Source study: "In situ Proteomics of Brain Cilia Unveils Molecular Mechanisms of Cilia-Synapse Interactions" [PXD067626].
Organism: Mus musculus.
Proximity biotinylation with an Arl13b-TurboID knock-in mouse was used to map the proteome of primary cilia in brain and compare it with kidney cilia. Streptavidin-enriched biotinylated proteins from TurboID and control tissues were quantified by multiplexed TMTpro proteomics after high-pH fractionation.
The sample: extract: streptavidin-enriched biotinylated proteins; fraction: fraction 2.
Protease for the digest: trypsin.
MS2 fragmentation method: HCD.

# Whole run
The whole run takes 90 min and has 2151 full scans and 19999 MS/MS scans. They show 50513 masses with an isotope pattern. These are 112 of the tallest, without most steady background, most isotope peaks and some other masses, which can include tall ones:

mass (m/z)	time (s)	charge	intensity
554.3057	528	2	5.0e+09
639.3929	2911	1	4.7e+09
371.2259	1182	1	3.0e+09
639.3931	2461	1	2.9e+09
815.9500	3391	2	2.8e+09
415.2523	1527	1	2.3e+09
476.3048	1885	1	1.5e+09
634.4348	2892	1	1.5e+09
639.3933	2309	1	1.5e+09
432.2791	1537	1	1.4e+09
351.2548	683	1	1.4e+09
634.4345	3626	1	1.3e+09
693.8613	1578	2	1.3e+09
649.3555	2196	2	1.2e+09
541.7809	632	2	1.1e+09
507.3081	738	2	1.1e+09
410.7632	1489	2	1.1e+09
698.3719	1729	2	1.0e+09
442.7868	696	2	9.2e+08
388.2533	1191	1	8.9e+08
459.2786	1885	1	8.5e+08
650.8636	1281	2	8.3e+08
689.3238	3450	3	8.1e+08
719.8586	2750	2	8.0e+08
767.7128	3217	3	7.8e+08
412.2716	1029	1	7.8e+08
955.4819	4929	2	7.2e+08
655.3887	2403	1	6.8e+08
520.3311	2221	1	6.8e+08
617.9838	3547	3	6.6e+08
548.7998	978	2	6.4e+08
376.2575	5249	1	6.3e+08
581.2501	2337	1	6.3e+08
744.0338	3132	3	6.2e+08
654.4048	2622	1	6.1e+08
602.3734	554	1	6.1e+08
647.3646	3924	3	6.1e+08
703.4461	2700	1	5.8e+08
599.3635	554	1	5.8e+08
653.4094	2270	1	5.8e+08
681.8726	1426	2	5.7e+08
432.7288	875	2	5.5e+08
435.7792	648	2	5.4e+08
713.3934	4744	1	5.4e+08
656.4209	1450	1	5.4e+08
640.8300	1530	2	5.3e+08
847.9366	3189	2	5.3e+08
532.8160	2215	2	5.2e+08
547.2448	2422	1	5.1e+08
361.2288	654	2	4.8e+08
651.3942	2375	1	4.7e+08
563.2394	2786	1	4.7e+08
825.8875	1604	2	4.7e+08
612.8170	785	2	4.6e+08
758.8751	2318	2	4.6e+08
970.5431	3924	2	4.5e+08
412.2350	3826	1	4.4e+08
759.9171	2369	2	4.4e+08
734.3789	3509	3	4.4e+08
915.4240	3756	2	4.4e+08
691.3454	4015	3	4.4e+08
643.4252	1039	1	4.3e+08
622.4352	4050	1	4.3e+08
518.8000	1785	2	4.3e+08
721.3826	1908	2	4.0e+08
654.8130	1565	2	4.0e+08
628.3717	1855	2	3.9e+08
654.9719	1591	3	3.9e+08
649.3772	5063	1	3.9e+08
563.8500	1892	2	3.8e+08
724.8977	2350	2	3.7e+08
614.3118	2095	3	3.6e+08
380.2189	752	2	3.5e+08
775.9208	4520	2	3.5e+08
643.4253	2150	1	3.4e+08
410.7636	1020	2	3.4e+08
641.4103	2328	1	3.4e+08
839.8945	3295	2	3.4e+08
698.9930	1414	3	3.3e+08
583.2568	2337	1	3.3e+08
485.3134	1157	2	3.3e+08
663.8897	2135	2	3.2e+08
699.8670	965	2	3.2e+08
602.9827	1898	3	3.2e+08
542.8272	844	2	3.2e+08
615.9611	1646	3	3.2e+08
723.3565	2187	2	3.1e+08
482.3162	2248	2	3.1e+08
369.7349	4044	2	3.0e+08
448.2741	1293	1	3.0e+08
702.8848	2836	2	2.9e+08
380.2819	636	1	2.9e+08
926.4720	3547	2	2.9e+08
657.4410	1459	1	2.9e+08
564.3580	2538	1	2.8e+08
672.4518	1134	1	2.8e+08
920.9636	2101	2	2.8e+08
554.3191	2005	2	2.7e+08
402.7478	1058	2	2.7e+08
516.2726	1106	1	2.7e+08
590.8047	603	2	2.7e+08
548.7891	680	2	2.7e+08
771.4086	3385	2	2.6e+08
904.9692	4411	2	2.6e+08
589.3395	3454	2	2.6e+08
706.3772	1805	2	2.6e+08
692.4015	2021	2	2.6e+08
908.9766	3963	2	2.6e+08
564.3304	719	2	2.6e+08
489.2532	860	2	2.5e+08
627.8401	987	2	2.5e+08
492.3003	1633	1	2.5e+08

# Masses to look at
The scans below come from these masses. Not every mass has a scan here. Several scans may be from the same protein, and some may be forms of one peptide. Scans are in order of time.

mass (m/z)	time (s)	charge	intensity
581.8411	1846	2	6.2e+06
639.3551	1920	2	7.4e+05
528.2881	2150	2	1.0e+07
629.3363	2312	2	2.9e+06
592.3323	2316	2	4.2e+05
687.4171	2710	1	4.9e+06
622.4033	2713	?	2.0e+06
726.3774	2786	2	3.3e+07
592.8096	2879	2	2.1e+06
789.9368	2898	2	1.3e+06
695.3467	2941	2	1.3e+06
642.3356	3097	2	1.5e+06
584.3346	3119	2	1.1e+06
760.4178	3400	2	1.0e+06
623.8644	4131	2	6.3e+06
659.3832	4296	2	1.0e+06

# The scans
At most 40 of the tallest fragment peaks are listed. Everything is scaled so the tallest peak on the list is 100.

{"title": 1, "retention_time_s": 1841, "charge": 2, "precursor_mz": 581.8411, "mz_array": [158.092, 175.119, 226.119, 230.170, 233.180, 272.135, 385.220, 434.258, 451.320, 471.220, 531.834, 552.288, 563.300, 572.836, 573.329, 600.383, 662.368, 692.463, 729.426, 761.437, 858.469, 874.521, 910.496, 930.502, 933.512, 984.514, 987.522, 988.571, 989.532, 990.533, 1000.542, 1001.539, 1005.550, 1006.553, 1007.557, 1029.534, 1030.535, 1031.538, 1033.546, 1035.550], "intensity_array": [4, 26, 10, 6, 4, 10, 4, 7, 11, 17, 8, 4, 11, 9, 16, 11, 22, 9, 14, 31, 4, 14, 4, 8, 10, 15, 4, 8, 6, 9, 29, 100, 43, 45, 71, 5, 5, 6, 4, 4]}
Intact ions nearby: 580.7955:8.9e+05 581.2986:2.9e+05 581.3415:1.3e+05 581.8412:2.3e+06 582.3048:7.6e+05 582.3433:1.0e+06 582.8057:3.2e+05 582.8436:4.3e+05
Candidate: [+304.2071]-EEVVLNR
Conf.: high, 99%
Close rivals: none
Labelled peaks: y1 at 175.119; y5 at 600.383; y6 at 729.426; b1 at 434.258; b2 at 563.300; b3 at 662.368; b4 at 761.437; b5 at 874.521; b6 at 988.571; y1-NH3 at 158.092; y2-NH3 at 272.135; y3-NH3 at 385.220; p-H2O^2 at 572.836; p-NH3^2 at 573.329

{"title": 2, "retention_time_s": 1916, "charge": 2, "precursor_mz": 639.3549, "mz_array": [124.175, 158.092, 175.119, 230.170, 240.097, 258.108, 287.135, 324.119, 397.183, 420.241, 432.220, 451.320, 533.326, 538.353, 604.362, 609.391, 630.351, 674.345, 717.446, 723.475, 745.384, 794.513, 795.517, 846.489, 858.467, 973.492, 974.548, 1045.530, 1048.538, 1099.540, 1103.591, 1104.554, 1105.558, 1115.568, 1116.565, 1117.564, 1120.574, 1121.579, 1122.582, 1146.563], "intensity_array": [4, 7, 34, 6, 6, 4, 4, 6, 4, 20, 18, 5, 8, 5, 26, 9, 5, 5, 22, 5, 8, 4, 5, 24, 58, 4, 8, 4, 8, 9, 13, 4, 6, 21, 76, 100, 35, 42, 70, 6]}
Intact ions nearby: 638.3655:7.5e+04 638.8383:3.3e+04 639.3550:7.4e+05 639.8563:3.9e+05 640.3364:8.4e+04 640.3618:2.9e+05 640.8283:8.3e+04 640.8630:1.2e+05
Candidate: [+304.2071]-DIAIEQER
Conf.: high, 99%
Close rivals: none
Labelled peaks: y1 at 175.119; y3 at 432.220; y5 at 674.345; y6 at 745.384; y7 at 858.467; b1 at 420.241; b2 at 533.326; b3 at 604.362; b4 at 717.446; b5 at 846.489; b6 at 974.548; b7 at 1103.591; y1-NH3 at 158.092; y2-NH3 at 287.135; p-H2O^2 at 630.351

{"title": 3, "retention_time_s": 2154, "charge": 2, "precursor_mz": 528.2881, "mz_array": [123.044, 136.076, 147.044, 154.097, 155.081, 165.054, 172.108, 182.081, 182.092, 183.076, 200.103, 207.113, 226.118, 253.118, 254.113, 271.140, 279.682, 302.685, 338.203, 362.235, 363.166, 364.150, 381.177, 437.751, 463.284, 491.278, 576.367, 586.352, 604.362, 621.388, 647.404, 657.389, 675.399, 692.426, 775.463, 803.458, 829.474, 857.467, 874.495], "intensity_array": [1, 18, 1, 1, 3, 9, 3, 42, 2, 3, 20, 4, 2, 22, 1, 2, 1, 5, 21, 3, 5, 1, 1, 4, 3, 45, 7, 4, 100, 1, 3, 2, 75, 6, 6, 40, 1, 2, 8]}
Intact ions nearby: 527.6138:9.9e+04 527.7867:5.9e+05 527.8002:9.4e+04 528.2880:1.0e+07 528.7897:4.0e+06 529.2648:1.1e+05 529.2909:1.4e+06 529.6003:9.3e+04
Candidate: [+304.2071]-GEIAQAY
Conf.: high, 99%
Close rivals: none
Labelled peaks: y1 at 182.081; y2 at 253.118; y3 at 381.177; b1 at 362.235; b2 at 491.278; b3 at 604.362; b4 at 675.399; b5 at 803.458; b6 at 874.495; y3-H2O at 363.166; y3-NH3 at 364.150; b3-H2O at 586.352; b4-H2O at 657.389; b6-NH3 at 857.467; a2 at 463.284; a3 at 576.367; a4 at 647.404; a5 at 775.463; internal AQ-CO at 172.108; internal AQ at 200.103; internal AQA at 271.140; imm(Y) at 136.076

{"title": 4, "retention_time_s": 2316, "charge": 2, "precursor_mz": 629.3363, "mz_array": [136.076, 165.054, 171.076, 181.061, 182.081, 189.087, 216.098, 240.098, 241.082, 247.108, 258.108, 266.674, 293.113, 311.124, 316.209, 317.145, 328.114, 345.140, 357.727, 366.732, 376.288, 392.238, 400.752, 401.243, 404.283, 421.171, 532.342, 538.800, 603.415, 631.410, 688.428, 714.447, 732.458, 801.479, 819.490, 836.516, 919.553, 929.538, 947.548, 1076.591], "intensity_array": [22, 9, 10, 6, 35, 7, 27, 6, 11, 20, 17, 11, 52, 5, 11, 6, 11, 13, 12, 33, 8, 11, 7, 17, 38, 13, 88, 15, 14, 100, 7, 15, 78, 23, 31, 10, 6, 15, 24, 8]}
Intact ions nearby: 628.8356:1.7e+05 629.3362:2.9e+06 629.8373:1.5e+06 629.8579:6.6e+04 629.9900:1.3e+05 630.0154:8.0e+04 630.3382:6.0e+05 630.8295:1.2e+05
Candidate: [+304.2071]-VQVTSQEY
Conf.: high, 99%
Close rivals: none
Labelled peaks: y1 at 182.081; y2 at 311.124; b1 at 404.283; b2 at 532.342; b3 at 631.410; b4 at 732.458; b5 at 819.490; b6 at 947.548; b7 at 1076.591; y2-H2O at 293.113; y3-H2O at 421.171; b4-H2O at 714.447; b5-H2O at 801.479; b6-H2O at 929.538; a1 at 376.288; a3 at 603.415; a6 at 919.553; internal TS-H2O at 171.076; internal TS at 189.087; internal SQ at 216.098; internal QE-H2O at 240.098; internal QE at 258.108; internal TSQ at 317.145; internal SQE at 345.140; imm(Y) at 136.076

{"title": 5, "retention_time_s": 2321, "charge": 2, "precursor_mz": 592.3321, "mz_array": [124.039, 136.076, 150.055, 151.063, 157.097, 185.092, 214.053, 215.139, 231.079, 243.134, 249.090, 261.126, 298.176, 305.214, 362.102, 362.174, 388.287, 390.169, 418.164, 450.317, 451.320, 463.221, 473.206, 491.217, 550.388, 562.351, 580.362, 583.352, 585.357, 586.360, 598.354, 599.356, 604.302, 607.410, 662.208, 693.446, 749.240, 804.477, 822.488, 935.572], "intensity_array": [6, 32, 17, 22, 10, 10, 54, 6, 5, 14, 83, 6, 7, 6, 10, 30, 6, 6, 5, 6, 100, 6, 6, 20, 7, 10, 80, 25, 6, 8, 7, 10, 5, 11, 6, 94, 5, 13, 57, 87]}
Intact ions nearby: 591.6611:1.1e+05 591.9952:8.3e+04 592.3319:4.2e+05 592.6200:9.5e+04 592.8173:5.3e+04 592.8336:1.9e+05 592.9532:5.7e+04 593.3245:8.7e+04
Candidate: TM[+15.9949]LELEK[+304.2071]
Conf.: high, 99%
Close rivals: none
Labelled peaks: y1 at 451.320; y2 at 580.362; y3 at 693.446; y4 at 822.488; y5 at 935.572; b2 at 249.090; b3 at 362.174; b4 at 491.217; b5 at 604.302; y2-H2O at 562.351; y4-H2O at 804.477; b2-CH4SO at 185.092; b2-H2O at 231.079; b3-CH4SO at 298.176; b4-H2O at 473.206; a4 at 463.221; internal LE-CO at 215.139; internal LE at 243.134; internal M[+15.9949]L at 261.126; internal M[+15.9949]LE at 390.169; cleaved tag at 305.214

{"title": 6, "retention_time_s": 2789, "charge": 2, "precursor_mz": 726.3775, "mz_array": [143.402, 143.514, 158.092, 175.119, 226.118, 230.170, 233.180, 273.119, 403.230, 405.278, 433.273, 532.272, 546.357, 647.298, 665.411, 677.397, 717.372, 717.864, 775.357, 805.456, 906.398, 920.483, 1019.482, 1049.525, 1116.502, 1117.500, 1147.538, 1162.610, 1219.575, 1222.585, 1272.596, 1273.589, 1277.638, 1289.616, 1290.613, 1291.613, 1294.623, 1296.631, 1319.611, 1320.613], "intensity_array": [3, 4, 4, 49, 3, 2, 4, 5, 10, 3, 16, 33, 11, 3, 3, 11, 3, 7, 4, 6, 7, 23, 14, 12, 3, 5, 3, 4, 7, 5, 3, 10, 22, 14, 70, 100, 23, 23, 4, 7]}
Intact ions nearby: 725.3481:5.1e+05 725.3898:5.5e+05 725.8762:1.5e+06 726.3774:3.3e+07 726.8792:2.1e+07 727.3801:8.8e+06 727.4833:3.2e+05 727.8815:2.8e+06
Candidate: [+304.2071]-QLMQDELDR
Conf.: high, 99%
Close rivals: none
Labelled peaks: y1 at 175.119; y3 at 403.230; y4 at 532.272; y5 at 647.298; y6 at 775.357; y7 at 906.398; y8 at 1019.482; b1 at 433.273; b2 at 546.357; b3 at 677.397; b4 at 805.456; b5 at 920.483; b6 at 1049.525; b7 at 1162.610; b8 at 1277.638; y1-NH3 at 158.092; y2-NH3 at 273.119; a1 at 405.278; p-H2O^2 at 717.372; p-NH3^2 at 717.864

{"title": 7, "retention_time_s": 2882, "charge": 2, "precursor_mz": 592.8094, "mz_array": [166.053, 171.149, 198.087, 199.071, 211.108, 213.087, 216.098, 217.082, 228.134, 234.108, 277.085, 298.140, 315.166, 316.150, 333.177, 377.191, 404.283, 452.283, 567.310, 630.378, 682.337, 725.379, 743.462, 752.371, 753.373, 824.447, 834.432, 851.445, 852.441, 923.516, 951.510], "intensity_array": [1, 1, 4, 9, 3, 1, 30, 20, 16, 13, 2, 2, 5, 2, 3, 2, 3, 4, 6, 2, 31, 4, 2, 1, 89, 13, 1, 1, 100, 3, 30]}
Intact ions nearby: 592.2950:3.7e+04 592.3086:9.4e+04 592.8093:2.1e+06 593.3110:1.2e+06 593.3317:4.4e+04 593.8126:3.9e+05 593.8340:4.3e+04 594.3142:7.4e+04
Candidate: [+304.2071]-FDDAVVQS
Conf.: high, 99%
Close rivals: none
Labelled peaks: y2 at 234.108; y3 at 333.177; b1 at 452.283; b2 at 567.310; b3 at 682.337; b4 at 753.373; b5 at 852.441; b6 at 951.510; y2-H2O at 216.098; y2-NH3 at 217.082; y3-H2O at 315.166; y3-NH3 at 316.150; b5-H2O at 834.432; a4 at 725.379; a5 at 824.447; a6 at 923.516; internal VQ at 228.134

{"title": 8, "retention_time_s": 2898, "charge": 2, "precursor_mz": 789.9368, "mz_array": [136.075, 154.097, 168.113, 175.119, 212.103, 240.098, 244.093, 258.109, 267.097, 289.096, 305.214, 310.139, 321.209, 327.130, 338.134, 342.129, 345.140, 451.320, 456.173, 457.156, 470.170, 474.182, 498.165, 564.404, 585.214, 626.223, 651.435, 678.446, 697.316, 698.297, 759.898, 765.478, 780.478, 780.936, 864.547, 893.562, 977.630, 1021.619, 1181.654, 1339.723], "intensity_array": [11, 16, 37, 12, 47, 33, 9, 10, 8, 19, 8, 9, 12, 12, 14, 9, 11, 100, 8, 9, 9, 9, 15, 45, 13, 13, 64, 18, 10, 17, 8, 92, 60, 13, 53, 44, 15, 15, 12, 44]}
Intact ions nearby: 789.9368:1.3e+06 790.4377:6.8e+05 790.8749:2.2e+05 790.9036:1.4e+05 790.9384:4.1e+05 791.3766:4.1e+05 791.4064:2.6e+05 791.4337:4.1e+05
Candidate: QETDQLVSNLK[+304.2071]
Conf.: high, 99%
Close rivals: none
Labelled peaks: y1 at 451.320; y2 at 564.404; y3 at 678.446; y4 at 765.478; y5 at 864.547; y6 at 977.630; b2 at 258.109; b4 at 474.182; b2-H2O at 240.098; b3-NH3 at 342.129; b4-H2O at 456.173; b4-NH3 at 457.156; b5-NH3 at 585.214; b6-H2O at 697.316; b6-NH3 at 698.297; p-H2O^2 at 780.936; internal DQ at 244.093; internal TDQ-H2O at 327.130; internal TDQ at 345.140; cleaved tag at 305.214

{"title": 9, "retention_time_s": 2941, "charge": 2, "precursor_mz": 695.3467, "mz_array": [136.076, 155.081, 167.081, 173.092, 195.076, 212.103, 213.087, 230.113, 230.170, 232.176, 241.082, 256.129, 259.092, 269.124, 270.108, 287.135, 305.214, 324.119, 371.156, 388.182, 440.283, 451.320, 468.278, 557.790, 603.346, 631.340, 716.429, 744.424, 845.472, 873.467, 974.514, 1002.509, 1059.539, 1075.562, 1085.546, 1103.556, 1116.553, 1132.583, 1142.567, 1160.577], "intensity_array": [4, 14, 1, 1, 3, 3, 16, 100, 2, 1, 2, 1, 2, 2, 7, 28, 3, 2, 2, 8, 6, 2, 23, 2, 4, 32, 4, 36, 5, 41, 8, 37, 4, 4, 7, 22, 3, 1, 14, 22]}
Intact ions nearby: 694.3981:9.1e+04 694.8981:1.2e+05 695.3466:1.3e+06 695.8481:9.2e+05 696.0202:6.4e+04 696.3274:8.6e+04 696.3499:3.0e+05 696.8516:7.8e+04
Candidate: [+304.2071]-YYLEETGPN
Conf.: high, 99%
Close rivals: none
Labelled peaks: y2 at 230.113; y3 at 287.135; y4 at 388.182; b1 at 468.278; b2 at 631.340; b3 at 744.424; b4 at 873.467; b5 at 1002.509; b6 at 1103.556; b7 at 1160.577; y2-H2O at 212.103; y2-NH3 at 213.087; y3-H2O at 269.124; y3-NH3 at 270.108; y4-NH3 at 371.156; b6-H2O at 1085.546; b7-H2O at 1142.567; a1 at 440.283; a2 at 603.346; a3 at 716.429; a4 at 845.472; a5 at 974.514; a6 at 1075.562; a7 at 1132.583; internal GP at 155.081; internal EE-H2O at 241.082; internal TGP at 256.129; internal EE at 259.092; imm(Y) at 136.076; cleaved tag at 305.214

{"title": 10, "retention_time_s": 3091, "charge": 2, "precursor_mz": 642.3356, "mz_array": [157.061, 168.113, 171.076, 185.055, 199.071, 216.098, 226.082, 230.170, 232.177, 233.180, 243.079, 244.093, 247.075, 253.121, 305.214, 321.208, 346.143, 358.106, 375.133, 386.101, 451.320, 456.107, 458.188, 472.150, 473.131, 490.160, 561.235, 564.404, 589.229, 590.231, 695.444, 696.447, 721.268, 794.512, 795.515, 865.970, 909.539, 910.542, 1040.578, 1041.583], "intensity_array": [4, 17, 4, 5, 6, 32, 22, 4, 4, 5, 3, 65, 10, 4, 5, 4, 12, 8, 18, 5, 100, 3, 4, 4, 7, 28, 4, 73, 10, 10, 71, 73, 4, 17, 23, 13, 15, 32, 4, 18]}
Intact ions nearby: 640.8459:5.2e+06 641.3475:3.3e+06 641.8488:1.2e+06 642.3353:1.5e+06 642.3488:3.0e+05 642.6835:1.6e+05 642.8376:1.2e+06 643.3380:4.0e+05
Candidate: NEMDVMIK[+304.2071]
Conf.: high, 99%
Close rivals: none
Labelled peaks: y1 at 451.320; y2 at 564.404; y3 at 695.444; y4 at 794.512; y5 at 909.539; y6 at 1040.578; b2 at 244.093; b3 at 375.133; b4 at 490.160; b5 at 589.229; b2-H2O at 226.082; b3-NH3 at 358.106; b4-H2O at 472.150; b4-NH3 at 473.131; a2 at 216.098; a5 at 561.235; internal MD at 247.075; internal MDV at 346.143; cleaved tag at 305.214

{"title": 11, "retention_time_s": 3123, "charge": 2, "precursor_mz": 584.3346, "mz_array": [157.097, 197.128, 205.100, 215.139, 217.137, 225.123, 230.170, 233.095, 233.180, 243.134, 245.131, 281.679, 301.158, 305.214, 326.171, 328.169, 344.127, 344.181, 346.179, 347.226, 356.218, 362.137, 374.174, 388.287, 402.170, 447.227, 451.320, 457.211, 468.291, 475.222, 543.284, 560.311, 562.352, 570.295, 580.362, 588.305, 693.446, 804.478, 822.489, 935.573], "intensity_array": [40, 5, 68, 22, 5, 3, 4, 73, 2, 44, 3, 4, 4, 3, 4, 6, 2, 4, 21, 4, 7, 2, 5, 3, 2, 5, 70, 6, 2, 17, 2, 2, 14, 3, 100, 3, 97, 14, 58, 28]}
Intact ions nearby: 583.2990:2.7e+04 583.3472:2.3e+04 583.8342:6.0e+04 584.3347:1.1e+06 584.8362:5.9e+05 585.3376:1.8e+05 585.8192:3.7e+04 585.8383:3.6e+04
Compared with scan 5, this peptide measures about 15.99 Da lighter. Shared peaks include that scan's y1, y2, y3, y4 and y5. Shifted by that mass: that scan's b2 to 233.095, b3 to 346.179, b4 to 475.222, b5 to 588.305.
Candidate: TMLELEK[+304.2071]
Conf.: high, 98%
Close rivals: none
Labelled peaks: y1 at 451.320; y2 at 580.362; y3 at 693.446; y4 at 822.489; y5 at 935.573; y5^2 at 468.291; b2 at 233.095; b3 at 346.179; b4 at 475.222; b5 at 588.305; y2-H2O at 562.352; y4-H2O at 804.478; b3-H2O at 328.169; b4-H2O at 457.211; b5-H2O at 570.295; a2 at 205.100; a4 at 447.227; a5 at 560.311; internal LE-CO at 215.139; internal ML-CO at 217.137; internal LE-H2O at 225.123; internal LE at 243.134; internal ML at 245.131; internal LEL at 356.218; internal MLE at 374.174; cleaved tag at 305.214

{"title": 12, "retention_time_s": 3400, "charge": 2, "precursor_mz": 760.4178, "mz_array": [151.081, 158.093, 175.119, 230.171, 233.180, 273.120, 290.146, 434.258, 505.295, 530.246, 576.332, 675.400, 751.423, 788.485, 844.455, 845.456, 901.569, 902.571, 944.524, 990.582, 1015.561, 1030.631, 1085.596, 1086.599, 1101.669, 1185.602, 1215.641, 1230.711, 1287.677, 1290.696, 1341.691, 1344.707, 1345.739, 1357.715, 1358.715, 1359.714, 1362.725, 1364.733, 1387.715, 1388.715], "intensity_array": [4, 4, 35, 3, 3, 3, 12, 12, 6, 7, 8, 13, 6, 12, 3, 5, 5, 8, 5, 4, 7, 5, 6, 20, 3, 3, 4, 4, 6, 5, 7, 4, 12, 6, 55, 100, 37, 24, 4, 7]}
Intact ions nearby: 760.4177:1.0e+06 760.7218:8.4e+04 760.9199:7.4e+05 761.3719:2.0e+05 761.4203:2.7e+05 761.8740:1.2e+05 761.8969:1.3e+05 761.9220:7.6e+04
Candidate: [+304.2071]-EAAVLLQ[+0.9840]AEDR
Conf.: fairly high, 95%
Close rivals: none
Labelled peaks: y1 at 175.119; y2 at 290.146; b1 at 434.258; b2 at 505.295; b3 at 576.332; b4 at 675.400; b5 at 788.485; b6 at 901.569; y1-NH3 at 158.093; y2-NH3 at 273.120

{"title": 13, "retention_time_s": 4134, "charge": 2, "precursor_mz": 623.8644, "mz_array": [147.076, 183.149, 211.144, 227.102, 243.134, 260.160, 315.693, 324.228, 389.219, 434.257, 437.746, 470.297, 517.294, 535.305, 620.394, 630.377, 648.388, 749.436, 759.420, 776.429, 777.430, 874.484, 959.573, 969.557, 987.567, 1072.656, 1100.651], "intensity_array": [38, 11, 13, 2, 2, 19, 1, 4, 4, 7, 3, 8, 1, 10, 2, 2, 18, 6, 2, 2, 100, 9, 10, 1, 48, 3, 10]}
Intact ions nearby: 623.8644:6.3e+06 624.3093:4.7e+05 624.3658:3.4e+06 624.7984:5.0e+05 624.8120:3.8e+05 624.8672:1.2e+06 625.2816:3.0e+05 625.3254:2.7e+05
Candidate: [+304.2071]-ETLEPLIQ
Conf.: high, 99%
Close rivals: none
Labelled peaks: y1 at 147.076; y2 at 260.160; y4 at 470.297; b1 at 434.257; b2 at 535.305; b3 at 648.388; b4 at 777.430; b5 at 874.484; b6 at 987.567; b7 at 1100.651; y2-NH3 at 243.134; b2-H2O at 517.294; b3-H2O at 630.377; b4-H2O at 759.420; b6-H2O at 969.557; a3 at 620.394; a4 at 749.436; a6 at 959.573; a7 at 1072.656; internal PL-CO at 183.149; internal PL at 211.144; internal EP at 227.102; internal PLI at 324.228

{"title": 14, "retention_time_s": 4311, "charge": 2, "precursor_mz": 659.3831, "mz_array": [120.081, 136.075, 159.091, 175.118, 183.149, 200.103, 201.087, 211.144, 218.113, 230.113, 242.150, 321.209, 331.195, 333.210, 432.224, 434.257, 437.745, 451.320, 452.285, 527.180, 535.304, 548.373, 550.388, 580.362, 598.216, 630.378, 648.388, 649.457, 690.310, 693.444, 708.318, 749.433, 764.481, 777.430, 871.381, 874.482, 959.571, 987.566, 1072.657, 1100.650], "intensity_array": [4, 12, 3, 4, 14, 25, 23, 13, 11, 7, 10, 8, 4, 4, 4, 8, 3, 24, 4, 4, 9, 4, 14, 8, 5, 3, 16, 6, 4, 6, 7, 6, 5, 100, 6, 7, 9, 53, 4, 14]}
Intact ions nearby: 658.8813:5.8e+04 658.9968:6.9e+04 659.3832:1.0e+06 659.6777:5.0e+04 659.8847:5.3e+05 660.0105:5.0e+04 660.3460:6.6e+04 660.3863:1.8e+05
Relative to scan 13, this peptide measures about 71.04 Da heavier. Shared peaks include scan 13's b1, b2, b3, b4, b5, b6 and b7. Shifted by that mass: scan 13's y1 to 218.113 (y2 here), y2 to 331.195 (y3 here).
Candidate: [+304.2071]-ETLEPLIQA
Conf.: high, 99%
Close rivals: none
Labelled peaks: y2 at 218.113; y3 at 331.195; b1 at 434.257; b2 at 535.304; b3 at 648.388; b4 at 777.430; b5 at 874.482; b6 at 987.566; b7 at 1100.650; y2-H2O at 200.103; y2-NH3 at 201.087; b3-H2O at 630.378; a4 at 749.433; a6 at 959.571; a7 at 1072.657; internal PL-CO at 183.149; internal PL at 211.144; internal IQ at 242.150; internal PLIQ at 452.285

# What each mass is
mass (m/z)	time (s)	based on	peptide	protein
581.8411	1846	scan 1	[+304.2071]-EEVVLNR	Ptk2b
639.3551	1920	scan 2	[+304.2071]-DIAIEQER	Ptk2b
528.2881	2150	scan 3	[+304.2071]-GEIAQAY	Myo5a
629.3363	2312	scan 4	[+304.2071]-VQVTSQEY	Cntn1
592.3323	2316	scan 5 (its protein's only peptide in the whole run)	TM[+15.9949]LELEK[+304.2071]	Scrn1 (rests on one peptide)
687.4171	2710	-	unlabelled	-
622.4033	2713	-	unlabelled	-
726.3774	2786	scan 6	[+304.2071]-QLMQDELDR	Myo5a
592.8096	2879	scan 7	[+304.2071]-FDDAVVQS	Hspa8
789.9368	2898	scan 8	QETDQLVSNLK[+304.2071]	Myo5a
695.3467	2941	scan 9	[+304.2071]-YYLEETGPN	Mlycd
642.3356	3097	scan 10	NEMDVMIK[+304.2071]	Impa1
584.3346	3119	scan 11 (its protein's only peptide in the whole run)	TMLELEK[+304.2071]	Scrn1 (rests on one peptide)
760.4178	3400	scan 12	[+304.2071]-EAAVLLQ[+0.9840]AEDR	Mlycd
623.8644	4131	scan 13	[+304.2071]-ETLEPLIQ	Myo5a
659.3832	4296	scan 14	[+304.2071]-ETLEPLIQA	Myo5a

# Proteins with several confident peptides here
- Scans 1 and 2: 2 peptides of Protein-tyrosine kinase 2-beta (Ptk2b, Q9QVP9). These scans cover residues 423-429 and 688-695 of its 1009 residues.
- Scans 3, 6, 8, 13 and 14: 5 peptides of Unconventional myosin-Va (Myo5a, Q99104). These scans cover residues 1018-1028, 1170-1178, 1306-1312 and 1740-1748 of its 1853 residues.
- Scans 9 and 12: 2 peptides of Malonyl-CoA decarboxylase, mitochondrial (Mlycd, Q99J39). These scans cover residues 117-127 and 455-463 of its 492 residues.